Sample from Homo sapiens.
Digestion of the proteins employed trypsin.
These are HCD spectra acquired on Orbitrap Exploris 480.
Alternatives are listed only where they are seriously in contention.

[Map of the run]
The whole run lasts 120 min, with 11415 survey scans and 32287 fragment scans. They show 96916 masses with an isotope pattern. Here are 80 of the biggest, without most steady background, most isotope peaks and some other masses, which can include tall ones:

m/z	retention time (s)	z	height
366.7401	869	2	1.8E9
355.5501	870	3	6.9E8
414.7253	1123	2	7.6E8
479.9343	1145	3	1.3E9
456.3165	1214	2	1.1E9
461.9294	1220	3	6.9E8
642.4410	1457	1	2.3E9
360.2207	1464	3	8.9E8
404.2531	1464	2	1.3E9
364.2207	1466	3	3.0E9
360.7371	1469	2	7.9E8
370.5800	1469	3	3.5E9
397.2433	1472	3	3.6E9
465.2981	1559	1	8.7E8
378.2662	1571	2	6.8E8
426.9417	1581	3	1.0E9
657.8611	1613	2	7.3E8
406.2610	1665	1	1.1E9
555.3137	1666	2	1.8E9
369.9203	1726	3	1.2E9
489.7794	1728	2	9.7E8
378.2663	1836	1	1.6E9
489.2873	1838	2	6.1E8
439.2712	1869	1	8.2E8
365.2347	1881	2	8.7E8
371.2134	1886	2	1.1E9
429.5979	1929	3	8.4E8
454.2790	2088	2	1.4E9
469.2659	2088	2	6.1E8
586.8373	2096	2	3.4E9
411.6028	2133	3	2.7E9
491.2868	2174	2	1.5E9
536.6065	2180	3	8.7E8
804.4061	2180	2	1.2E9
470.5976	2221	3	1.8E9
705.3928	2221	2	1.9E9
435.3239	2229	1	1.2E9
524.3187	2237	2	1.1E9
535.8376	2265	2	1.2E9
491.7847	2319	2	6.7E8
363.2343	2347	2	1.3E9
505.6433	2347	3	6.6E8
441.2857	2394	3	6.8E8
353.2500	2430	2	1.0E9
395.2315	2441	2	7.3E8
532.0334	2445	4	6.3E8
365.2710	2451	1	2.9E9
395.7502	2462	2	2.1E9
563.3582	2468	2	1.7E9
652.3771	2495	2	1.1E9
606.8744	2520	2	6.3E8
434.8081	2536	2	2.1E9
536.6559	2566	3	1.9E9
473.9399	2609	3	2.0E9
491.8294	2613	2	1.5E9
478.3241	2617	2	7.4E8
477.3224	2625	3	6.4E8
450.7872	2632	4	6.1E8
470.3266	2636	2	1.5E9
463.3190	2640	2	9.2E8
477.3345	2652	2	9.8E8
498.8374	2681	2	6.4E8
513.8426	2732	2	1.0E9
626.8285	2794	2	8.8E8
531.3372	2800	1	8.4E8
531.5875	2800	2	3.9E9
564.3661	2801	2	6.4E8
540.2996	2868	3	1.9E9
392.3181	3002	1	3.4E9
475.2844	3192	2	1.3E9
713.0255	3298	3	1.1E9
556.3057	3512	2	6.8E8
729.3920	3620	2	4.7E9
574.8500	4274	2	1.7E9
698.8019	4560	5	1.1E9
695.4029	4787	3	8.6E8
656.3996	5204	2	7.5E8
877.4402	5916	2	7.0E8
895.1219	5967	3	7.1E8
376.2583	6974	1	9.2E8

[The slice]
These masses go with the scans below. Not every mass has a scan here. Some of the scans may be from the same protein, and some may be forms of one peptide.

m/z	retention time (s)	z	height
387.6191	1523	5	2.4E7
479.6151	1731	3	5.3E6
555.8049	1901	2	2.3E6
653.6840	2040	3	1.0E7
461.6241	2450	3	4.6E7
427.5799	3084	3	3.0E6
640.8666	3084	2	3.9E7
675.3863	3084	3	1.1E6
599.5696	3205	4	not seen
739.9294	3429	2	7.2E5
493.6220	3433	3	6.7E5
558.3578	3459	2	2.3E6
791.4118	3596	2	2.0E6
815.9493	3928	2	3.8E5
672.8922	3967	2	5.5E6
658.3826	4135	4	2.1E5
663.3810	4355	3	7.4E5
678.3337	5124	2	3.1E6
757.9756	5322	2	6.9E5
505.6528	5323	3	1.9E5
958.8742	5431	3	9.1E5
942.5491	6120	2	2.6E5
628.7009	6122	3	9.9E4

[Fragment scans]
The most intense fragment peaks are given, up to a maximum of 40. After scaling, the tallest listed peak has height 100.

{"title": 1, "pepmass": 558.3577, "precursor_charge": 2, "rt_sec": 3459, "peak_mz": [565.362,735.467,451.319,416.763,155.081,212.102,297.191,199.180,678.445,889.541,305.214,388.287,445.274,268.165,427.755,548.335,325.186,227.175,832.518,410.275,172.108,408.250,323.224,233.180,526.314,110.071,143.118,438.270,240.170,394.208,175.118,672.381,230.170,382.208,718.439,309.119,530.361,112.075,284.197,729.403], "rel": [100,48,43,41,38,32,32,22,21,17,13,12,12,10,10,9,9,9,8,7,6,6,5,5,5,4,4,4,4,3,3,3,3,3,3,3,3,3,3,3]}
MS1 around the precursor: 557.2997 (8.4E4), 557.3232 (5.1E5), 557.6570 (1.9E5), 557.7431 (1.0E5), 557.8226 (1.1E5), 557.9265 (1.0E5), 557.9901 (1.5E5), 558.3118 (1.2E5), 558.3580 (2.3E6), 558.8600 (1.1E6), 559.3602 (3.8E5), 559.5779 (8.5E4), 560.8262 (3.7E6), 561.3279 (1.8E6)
Putative peptide: ILGPGLNK[+304.2071]
Chance of being right: 99%
Annotation:
m/z 155.081: internal-GP
m/z 199.180: a2
m/z 212.102: internal-GPG
m/z 227.175: b2
m/z 268.165: internal-LGP
m/z 284.197: b3
m/z 305.214: cleaved tag
m/z 325.186: internal-LGPG
m/z 382.208: internal-PGLN
m/z 408.250: y5-17(2+)
m/z 410.275: a5
m/z 416.763: y5(2+)
m/z 438.270: b5
m/z 445.274: y6(2+)
m/z 451.319: y1
m/z 548.335: y2-17
m/z 565.362: y2
m/z 678.445: y3
m/z 718.439: y4-17
m/z 735.467: y4
m/z 832.518: y5
m/z 889.541: y6

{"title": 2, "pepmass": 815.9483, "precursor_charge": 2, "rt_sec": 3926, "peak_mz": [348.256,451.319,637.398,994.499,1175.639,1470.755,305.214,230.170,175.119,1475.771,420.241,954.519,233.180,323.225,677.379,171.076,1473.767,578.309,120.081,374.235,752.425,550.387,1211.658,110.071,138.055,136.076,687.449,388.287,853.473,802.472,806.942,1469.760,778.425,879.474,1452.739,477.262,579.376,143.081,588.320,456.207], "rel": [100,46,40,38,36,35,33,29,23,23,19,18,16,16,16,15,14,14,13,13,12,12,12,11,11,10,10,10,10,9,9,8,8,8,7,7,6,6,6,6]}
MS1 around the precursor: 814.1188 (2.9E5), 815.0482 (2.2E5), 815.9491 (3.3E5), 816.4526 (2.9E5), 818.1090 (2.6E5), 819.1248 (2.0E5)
Putative peptide: [+304.2071]-DGTVTTDWK[+304.2071]
Chance of being right: 99%
Annotation:
m/z 305.214: cleaved tag
m/z 420.241: b1
m/z 451.319: y1
m/z 477.262: b2
m/z 578.309: b3
m/z 637.398: y2
m/z 677.379: b4
m/z 752.425: y3
m/z 778.425: b5
m/z 806.942: parent-18(2+)
m/z 853.473: y4
m/z 879.474: b6
m/z 954.519: y5
m/z 994.499: b7
m/z 1211.658: y8

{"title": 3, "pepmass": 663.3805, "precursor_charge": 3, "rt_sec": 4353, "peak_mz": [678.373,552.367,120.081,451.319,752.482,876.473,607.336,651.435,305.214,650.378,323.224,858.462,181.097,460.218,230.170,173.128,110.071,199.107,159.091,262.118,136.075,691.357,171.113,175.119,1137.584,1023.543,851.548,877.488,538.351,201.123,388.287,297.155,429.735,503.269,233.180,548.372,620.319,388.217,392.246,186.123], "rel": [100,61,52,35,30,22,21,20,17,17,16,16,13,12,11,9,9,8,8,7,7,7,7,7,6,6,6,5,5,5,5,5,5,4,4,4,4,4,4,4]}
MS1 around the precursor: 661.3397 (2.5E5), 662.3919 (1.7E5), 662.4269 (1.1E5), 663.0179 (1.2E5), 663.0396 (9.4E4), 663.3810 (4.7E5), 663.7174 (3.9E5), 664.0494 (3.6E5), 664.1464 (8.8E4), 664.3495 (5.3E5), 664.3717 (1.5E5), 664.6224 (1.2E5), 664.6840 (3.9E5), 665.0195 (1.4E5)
Putative peptide: [+304.2071]-STGGAPTFNVTVTK[+304.2071]
Chance of being right: 99%
Annotation:
m/z 120.081: immonium F
m/z 171.113: internal-PT-28
m/z 173.128: internal-VT-28
m/z 181.097: internal-PT-18
m/z 199.107: internal-PT
m/z 201.123: internal-VT
m/z 262.118: internal-FN
m/z 305.214: cleaved tag
m/z 392.246: b1
m/z 451.319: y1
m/z 460.218: internal-PTFN
m/z 552.367: y2
m/z 607.336: b4
m/z 650.378: a5
m/z 651.435: y3
m/z 678.373: b5
m/z 752.482: y4
m/z 851.548: y5
m/z 858.462: b7-18
m/z 876.473: b7
m/z 1023.543: b8
m/z 1137.584: b9

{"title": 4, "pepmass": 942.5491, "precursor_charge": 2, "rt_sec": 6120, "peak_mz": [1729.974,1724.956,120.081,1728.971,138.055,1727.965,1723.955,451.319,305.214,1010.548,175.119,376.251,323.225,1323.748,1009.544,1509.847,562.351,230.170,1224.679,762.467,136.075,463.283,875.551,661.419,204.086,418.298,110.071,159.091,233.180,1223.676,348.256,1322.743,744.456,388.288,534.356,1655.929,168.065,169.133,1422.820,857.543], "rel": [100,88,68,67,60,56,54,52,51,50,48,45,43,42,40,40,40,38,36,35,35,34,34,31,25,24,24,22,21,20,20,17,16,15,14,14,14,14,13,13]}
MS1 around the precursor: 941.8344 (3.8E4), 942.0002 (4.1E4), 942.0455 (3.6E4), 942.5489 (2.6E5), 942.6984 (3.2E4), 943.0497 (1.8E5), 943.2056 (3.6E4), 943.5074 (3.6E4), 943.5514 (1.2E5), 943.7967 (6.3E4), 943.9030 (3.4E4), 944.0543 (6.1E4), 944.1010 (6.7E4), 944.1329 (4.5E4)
Putative peptide: [+304.2071]-ASVVTLPVYLNFTR
Chance of being right: 99%
Annotation:
m/z 120.081: immonium F
m/z 136.075: immonium Y
m/z 175.119: y1
m/z 305.214: cleaved tag
m/z 348.256: a1
m/z 376.251: b1
m/z 463.283: b2
m/z 534.356: a3
m/z 562.351: b3
m/z 661.419: b4
m/z 744.456: b5-18
m/z 762.467: b5
m/z 857.543: b6-18
m/z 875.551: b6
m/z 1009.544: y8
m/z 1010.548: y8 13C
m/z 1223.676: y10
m/z 1322.743: y11

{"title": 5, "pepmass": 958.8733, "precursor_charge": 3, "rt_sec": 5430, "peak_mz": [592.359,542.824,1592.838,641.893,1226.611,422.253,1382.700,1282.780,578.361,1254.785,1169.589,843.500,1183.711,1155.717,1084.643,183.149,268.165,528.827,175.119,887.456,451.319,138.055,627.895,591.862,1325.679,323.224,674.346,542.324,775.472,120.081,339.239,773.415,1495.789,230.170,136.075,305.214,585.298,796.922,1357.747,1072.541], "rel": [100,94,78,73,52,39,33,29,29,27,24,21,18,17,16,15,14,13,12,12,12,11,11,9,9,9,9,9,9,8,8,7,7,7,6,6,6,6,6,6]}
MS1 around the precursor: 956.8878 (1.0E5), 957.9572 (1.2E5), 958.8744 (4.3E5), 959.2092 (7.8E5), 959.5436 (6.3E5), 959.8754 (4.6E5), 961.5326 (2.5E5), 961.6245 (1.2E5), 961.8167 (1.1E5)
Putative peptide: [+304.2071]-RLPGDIQVVPIGVGPNANVQELER
Chance of being right: 99%
Annotation:
m/z 175.119: y1
m/z 268.165: internal-LPG
m/z 305.214: cleaved tag
m/z 422.253: b5(2+)
m/z 542.824: b7(2+)
m/z 585.298: y10(2+)
m/z 592.359: b8(2+)
m/z 641.893: b9(2+)
m/z 674.346: y5
m/z 773.415: y6
m/z 775.472: b12(2+)
m/z 796.922: y15(2+)
m/z 843.500: b5
m/z 887.456: y7
m/z 1072.541: y9
m/z 1084.643: b7
m/z 1155.717: a8
m/z 1169.589: y10
m/z 1183.711: b8
m/z 1226.611: y11
m/z 1254.785: a9
m/z 1282.780: b9
m/z 1325.679: y12
m/z 1382.700: y13
m/z 1495.789: y14
m/z 1592.838: y15

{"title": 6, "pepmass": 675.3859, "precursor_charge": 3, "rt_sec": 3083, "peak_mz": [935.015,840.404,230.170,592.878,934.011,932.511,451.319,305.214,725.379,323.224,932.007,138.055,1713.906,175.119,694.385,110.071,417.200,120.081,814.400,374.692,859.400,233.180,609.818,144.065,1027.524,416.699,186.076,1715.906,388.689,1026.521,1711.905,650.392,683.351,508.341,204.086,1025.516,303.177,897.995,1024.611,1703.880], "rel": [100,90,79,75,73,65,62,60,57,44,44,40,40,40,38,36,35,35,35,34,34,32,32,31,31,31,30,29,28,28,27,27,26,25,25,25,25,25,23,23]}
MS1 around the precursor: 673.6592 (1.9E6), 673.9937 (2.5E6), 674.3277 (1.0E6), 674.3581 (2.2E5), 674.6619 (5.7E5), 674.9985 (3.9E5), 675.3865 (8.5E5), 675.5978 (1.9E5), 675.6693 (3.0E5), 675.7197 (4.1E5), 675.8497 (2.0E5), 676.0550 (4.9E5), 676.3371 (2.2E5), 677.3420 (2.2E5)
Putative peptide: [+304.2071]-GTFDN[+0.9840]AETK[+304.2071]K[+304.2071]
Chance of being right: 50%
Annotation:
m/z 120.081: immonium F
m/z 305.214: cleaved tag
m/z 451.319: y1
m/z 592.878: y5(2+)
m/z 650.392: y6(2+)
m/z 725.379: b4
m/z 840.404: b5

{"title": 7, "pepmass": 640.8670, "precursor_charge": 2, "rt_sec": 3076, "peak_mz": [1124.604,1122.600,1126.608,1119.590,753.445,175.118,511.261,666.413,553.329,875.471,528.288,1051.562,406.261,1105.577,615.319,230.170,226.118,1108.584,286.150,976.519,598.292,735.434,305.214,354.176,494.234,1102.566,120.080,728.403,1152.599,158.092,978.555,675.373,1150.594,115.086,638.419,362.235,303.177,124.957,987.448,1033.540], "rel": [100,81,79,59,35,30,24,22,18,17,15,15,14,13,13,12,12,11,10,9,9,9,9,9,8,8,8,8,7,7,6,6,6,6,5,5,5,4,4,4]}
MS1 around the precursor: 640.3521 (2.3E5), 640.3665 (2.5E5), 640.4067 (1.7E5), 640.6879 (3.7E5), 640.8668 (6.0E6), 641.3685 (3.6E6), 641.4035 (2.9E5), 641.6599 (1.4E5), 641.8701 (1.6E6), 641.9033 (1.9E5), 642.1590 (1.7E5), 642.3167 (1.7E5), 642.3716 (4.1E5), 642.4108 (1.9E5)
Putative peptide: [+304.2071]-TFISPQQR
Chance of being right: 99%
Annotation:
m/z 120.080: immonium F
m/z 158.092: y1-17
m/z 175.118: y1
m/z 286.150: y2-17
m/z 303.177: y2
m/z 305.214: cleaved tag
m/z 354.176: internal-PQQ
m/z 406.261: b1
m/z 511.261: y4-17
m/z 528.288: y4
m/z 553.329: b2
m/z 598.292: y5-17
m/z 615.319: y5
m/z 638.419: a3
m/z 666.413: b3
m/z 728.403: y6
m/z 735.434: b4-18
m/z 753.445: b4
m/z 875.471: y7
m/z 978.555: b6

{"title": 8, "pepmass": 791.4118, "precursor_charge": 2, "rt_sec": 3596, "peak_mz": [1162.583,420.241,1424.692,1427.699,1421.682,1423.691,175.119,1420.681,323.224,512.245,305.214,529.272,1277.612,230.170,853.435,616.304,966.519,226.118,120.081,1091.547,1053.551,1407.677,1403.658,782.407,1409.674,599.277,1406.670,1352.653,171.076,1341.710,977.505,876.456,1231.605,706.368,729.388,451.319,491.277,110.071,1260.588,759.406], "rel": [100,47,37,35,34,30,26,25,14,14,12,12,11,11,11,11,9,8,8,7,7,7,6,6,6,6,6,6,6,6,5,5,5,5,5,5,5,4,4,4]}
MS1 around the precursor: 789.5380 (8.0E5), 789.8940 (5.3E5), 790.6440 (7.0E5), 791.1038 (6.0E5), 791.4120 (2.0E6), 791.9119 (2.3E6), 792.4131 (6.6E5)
Putative peptide: [+304.2071]-N[+0.9840]ANTFISPQQ[+0.9840]R
Chance of being right: 75%
Close rivals: [+304.2071]-N[+0.9840]ANTFISPQ[+0.9840]QR [25%]
Too few site-determining ions to place the modification firmly.
Annotation under the best match:
m/z 120.081: immonium F
m/z 175.119: y1
m/z 226.118: internal-PQ
m/z 305.214: cleaved tag
m/z 420.241: b1
m/z 491.277: b2
m/z 512.245: y4-17
m/z 529.272: y4
m/z 599.277: y5-17
m/z 616.304: y5
m/z 706.368: b4
m/z 729.388: y6
m/z 782.407: parent-18(2+)
m/z 853.435: b5
m/z 876.456: y7
m/z 966.519: b6
m/z 977.505: y8
m/z 1053.551: b7
m/z 1091.547: y9
m/z 1162.583: y10

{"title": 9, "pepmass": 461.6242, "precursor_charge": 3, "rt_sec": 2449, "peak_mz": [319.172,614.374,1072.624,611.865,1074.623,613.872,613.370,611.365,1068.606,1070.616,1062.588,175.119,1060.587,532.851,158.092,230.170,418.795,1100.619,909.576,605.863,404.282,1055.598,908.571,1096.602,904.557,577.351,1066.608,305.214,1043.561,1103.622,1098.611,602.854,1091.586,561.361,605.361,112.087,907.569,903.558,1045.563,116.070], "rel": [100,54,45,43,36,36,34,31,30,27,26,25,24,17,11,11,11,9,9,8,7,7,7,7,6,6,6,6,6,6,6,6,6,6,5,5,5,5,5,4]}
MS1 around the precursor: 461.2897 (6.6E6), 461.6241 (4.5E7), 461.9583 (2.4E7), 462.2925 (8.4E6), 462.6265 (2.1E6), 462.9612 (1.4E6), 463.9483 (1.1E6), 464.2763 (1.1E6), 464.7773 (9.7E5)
Putative peptide: [+304.2071]-VK[+304.2071]LDGSR
Chance of being right: 98%
Annotation:
m/z 112.087: immonium R-17
m/z 158.092: y1-17
m/z 175.119: y1
m/z 305.214: cleaved tag
m/z 319.172: y3
m/z 404.282: b1
m/z 418.795: b2(2+)
m/z 532.851: b4(2+)
m/z 561.361: b5(2+)

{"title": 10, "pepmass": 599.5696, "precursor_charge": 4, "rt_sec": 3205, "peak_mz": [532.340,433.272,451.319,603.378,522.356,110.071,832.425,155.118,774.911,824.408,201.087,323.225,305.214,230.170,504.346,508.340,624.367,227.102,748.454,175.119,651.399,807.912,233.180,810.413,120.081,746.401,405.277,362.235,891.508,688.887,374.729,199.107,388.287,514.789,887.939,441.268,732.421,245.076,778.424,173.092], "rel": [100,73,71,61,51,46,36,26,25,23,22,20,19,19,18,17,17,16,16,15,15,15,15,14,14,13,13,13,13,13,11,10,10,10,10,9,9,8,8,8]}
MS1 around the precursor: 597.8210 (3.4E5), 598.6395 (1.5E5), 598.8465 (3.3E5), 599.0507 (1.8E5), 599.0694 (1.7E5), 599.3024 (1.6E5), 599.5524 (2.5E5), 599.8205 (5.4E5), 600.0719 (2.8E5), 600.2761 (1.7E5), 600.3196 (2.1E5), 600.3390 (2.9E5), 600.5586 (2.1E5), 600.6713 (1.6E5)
Putative peptide: [+304.2071]-GAVAEDGDELRTEPEAK[+304.2071]
Chance of being right: 99%
Annotation:
m/z 173.092: internal-AE-28
m/z 199.107: internal-EP-28
m/z 201.087: internal-AE
m/z 227.102: internal-EP
m/z 245.076: internal-ED
m/z 305.214: cleaved tag
m/z 362.235: b1
m/z 374.729: y4(2+)
m/z 405.277: a2
m/z 433.272: b2
m/z 451.319: y1
m/z 504.346: a3
m/z 522.356: y2
m/z 532.340: b3
m/z 603.378: b4
m/z 624.367: y8(2+)
m/z 651.399: y3
m/z 688.887: y9(2+)
m/z 732.421: b5
m/z 746.401: y10(2+)
m/z 748.454: y4
m/z 774.911: y11(2+)
m/z 824.408: b13(2+)
m/z 832.425: y12(2+)
m/z 887.939: y13-18(2+)

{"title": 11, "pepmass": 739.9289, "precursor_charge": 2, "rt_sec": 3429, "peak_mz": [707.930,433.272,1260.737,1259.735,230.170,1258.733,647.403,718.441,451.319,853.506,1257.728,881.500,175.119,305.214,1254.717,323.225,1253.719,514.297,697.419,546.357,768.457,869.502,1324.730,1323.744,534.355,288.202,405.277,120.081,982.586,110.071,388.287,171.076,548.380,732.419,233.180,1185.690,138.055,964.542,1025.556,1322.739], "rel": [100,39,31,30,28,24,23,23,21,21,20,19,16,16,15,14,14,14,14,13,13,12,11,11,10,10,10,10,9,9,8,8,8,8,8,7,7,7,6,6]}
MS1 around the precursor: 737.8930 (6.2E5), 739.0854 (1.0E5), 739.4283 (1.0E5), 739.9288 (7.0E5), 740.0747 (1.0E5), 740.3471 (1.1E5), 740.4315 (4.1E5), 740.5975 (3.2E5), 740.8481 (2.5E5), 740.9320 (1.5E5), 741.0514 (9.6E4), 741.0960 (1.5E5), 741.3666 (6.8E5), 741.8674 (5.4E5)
Putative peptide: [+304.2071]-QLTAYM[+15.9949]K[+304.2071]
Chance of being right: 99%
Annotation:
m/z 305.214: cleaved tag
m/z 405.277: a1
m/z 433.272: b1
m/z 451.319: y1
m/z 534.355: y2-64
m/z 546.357: b2
m/z 647.403: b3
m/z 697.419: y3-64
m/z 707.930: parent-64(2+)
m/z 718.441: b4
m/z 768.457: y4-64
m/z 853.506: a5
m/z 869.502: y5-64
m/z 881.500: b5
m/z 964.542: b6-64
m/z 982.586: y6-64

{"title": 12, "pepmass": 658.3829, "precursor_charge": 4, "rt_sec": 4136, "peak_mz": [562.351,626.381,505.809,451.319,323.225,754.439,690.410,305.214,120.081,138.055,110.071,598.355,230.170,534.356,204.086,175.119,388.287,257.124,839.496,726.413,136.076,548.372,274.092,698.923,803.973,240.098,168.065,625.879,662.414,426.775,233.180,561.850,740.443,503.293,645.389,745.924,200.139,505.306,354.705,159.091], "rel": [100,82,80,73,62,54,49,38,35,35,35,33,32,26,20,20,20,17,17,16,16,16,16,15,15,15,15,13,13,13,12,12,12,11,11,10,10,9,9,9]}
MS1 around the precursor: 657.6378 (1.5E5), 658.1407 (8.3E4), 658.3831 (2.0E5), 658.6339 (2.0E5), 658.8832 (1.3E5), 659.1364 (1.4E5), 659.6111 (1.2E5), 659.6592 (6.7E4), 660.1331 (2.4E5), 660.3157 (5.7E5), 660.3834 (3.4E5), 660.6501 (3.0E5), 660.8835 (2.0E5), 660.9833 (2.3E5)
Putative peptide: [+304.2071]-K[+304.2071]DSAIQQQVANLQM[+15.9949]K[+304.2071]
Chance of being right: 99%
Annotation:
m/z 257.124: internal-QQ
m/z 305.214: cleaved tag
m/z 426.775: b2(2+)
m/z 451.319: y1
m/z 505.809: b4(2+)
m/z 534.356: y2-64
m/z 562.351: b5(2+)
m/z 598.355: y2
m/z 626.381: b6(2+)
m/z 662.414: y3-64
m/z 690.410: b7(2+)
m/z 726.413: y3
m/z 745.924: b8-17(2+)
m/z 754.439: b8(2+)
m/z 803.973: b9(2+)
m/z 839.496: y4

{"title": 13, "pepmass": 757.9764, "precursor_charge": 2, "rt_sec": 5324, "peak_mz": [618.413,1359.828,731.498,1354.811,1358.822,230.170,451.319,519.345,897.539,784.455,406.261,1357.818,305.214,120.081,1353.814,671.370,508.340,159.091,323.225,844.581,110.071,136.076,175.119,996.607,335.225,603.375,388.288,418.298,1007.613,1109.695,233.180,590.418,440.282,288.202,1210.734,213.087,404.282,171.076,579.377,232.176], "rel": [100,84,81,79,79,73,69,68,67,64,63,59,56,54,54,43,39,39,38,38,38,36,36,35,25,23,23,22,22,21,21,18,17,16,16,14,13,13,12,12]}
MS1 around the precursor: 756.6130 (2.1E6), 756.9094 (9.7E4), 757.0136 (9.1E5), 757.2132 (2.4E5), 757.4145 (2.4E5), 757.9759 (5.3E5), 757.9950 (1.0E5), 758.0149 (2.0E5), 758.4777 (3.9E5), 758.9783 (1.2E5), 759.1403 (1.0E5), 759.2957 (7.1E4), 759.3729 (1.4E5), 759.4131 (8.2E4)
Putative peptide: [+304.2071]-TLVLLM[+31.9898]GK[+304.2071]
Chance of being right: 90%
Annotation:
m/z 305.214: cleaved tag
m/z 406.261: b1
m/z 451.319: y1
m/z 508.340: y2
m/z 519.345: b2
m/z 590.418: a3
m/z 618.413: b3
m/z 671.370: y3
m/z 731.498: b4
m/z 784.455: y4
m/z 844.581: b5
m/z 897.539: y5
m/z 996.607: y6
m/z 1007.613: b6
m/z 1109.695: y7

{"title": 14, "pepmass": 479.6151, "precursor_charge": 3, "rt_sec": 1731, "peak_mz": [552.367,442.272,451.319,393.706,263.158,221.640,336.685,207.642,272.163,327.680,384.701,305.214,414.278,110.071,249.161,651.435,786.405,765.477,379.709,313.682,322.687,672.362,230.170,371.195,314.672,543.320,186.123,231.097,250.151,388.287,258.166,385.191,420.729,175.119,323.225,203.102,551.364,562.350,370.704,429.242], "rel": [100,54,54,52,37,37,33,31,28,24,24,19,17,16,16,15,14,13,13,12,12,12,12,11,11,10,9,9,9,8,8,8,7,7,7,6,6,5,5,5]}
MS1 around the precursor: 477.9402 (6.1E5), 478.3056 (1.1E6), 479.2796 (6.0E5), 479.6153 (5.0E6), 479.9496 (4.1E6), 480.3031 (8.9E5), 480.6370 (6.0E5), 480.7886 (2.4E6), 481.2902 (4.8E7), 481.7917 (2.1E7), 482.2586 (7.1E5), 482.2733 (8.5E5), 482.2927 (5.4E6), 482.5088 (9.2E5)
Putative peptide: [+304.2071]-HTENVTK[+304.2071]
Chance of being right: 99%
Annotation:
m/z 110.071: immonium H
m/z 203.102: internal-TE-28
m/z 221.640: b1(2+)
m/z 231.097: internal-TE
m/z 263.158: b2-18(2+)
m/z 272.163: b2(2+)
m/z 305.214: cleaved tag
m/z 327.680: b3-18(2+)
m/z 336.685: b3(2+)
m/z 384.701: b4-18(2+)
m/z 385.191: b4-17(2+)
m/z 393.706: b4(2+)
m/z 414.278: a1
m/z 442.272: b1
m/z 451.319: y1
m/z 543.320: b2
m/z 552.367: y2
m/z 651.435: y3
m/z 672.362: b3
m/z 765.477: y4
m/z 786.405: b4

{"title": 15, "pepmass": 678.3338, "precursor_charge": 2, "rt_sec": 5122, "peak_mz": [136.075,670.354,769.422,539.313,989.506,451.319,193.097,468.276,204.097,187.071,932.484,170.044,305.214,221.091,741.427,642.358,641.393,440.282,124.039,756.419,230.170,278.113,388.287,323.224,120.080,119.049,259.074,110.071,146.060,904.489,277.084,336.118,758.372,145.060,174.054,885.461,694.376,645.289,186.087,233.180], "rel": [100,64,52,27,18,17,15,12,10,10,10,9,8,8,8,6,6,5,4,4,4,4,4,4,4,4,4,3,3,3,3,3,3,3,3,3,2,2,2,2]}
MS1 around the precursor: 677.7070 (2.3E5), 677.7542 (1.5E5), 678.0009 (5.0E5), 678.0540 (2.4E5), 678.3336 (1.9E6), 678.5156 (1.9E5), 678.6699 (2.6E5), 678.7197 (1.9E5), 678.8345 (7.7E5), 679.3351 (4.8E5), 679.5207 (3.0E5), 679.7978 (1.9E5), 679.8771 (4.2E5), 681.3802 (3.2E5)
Putative peptide: [+304.2071]-YAMVYGYNA
Chance of being right: 99%
Annotation:
m/z 136.075: immonium Y
m/z 186.087: y2-18
m/z 187.071: y2-17
m/z 193.097: internal-YG-28
m/z 204.097: y2
m/z 221.091: internal-YG
m/z 278.113: internal-YN
m/z 305.214: cleaved tag
m/z 440.282: a1
m/z 468.276: b1
m/z 539.313: b2
m/z 642.358: a3
m/z 670.354: b3
m/z 741.427: a4
m/z 769.422: b4
m/z 904.489: a5
m/z 932.484: b5
m/z 989.506: b6

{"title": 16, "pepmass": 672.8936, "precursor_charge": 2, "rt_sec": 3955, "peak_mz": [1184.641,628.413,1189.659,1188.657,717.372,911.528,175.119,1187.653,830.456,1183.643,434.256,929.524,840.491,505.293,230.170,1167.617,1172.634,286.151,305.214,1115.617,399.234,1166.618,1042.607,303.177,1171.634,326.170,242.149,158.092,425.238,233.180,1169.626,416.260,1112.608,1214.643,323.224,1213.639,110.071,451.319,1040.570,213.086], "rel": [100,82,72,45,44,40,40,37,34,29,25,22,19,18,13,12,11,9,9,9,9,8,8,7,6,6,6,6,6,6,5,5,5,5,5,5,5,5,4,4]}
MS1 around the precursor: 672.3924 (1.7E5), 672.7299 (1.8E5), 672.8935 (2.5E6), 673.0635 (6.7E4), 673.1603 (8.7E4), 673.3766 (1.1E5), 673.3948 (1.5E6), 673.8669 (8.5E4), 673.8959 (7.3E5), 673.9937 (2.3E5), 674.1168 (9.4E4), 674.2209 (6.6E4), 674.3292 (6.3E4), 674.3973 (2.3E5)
Putative peptide: [+304.2071]-EAPDLVLQR
Chance of being right: 99%
Annotation:
m/z 158.092: y1-17
m/z 175.119: y1
m/z 213.086: internal-PD
m/z 242.149: internal-LQ
m/z 286.151: y2-17
m/z 303.177: y2
m/z 305.214: cleaved tag
m/z 326.170: internal-PDL
m/z 399.234: y3-17
m/z 416.260: y3
m/z 425.238: internal-PDLV
m/z 434.256: b1
m/z 505.293: b2
m/z 628.413: y5
m/z 717.372: b4
m/z 830.456: b5
m/z 840.491: y7
m/z 911.528: y8
m/z 929.524: b6
m/z 1042.607: b7

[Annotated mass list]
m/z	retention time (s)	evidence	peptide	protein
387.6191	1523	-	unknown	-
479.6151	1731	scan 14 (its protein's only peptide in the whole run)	[+304.2071]-HTENVTK[+304.2071]	NCKAP1L (rests on one peptide)
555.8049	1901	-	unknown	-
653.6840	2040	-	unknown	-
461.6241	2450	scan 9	[+304.2071]-VK[+304.2071]LDGSR	RPS7
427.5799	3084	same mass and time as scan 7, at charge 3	[+304.2071]-TFISPQQR	MGP
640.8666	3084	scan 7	[+304.2071]-TFISPQQR	MGP
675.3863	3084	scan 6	[+304.2071]-GTFDN[+0.9840]AETK[+304.2071]K[+304.2071] (uncertain)	DYNC1H1, if the peptide is right
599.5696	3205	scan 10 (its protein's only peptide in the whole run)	[+304.2071]-GAVAEDGDELRTEPEAK[+304.2071]	APEX1 (rests on one peptide)
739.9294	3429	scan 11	[+304.2071]-QLTAYM[+15.9949]K[+304.2071]	DYNC1H1
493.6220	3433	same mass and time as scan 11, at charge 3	[+304.2071]-QLTAYM[+15.9949]K[+304.2071]	DYNC1H1
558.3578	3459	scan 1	ILGPGLNK[+304.2071]	RPL10A
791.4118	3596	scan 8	[+304.2071]-N[+0.9840]ANTFISPQQ[+0.9840]R (site uncertain)	MGP
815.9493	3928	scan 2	[+304.2071]-DGTVTTDWK[+304.2071]	VWF
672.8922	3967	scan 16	[+304.2071]-EAPDLVLQR	VWF
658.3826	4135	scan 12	[+304.2071]-K[+304.2071]DSAIQQQVANLQM[+15.9949]K[+304.2071]	DYNC1H1
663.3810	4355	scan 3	[+304.2071]-STGGAPTFNVTVTK[+304.2071]	PFN1
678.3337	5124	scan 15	[+304.2071]-YAMVYGYNA	MGP
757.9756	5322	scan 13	[+304.2071]-TLVLLM[+31.9898]GK[+304.2071]	PFN1
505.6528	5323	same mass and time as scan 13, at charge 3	[+304.2071]-TLVLLM[+31.9898]GK[+304.2071]	PFN1
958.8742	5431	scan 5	[+304.2071]-RLPGDIQVVPIGVGPNANVQELER	VWF
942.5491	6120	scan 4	[+304.2071]-ASVVTLPVYLNFTR	DYNC1H1
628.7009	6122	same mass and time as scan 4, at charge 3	[+304.2071]-ASVVTLPVYLNFTR	DYNC1H1

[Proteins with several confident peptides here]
- Scans 2, 5 and 16: 3 peptides of von Willebrand factor (VWF, P04275). These scans cover residues 1618-1641, 1660-1668 and 2100-2108 of its 2813 residues.
- Scans 3 and 13: 2 peptides of Profilin-1 (PFN1, P07737). These scans cover residues 92-105 and 109-116 of its 140 residues.
- Scans 4, 11 and 12: 3 peptides of Cytoplasmic dynein 1 heavy chain 1 (DYNC1H1, Q14204). These scans cover residues 657-663, 1228-1242 and 4602-4615 of its 4646 residues. Scan 6 may belong here too.
- Scans 7, 8 and 15: 3 peptides of Matrix Gla protein (MGP, P08493). These scans cover residues 39-49 and 82-90 of its 103 residues.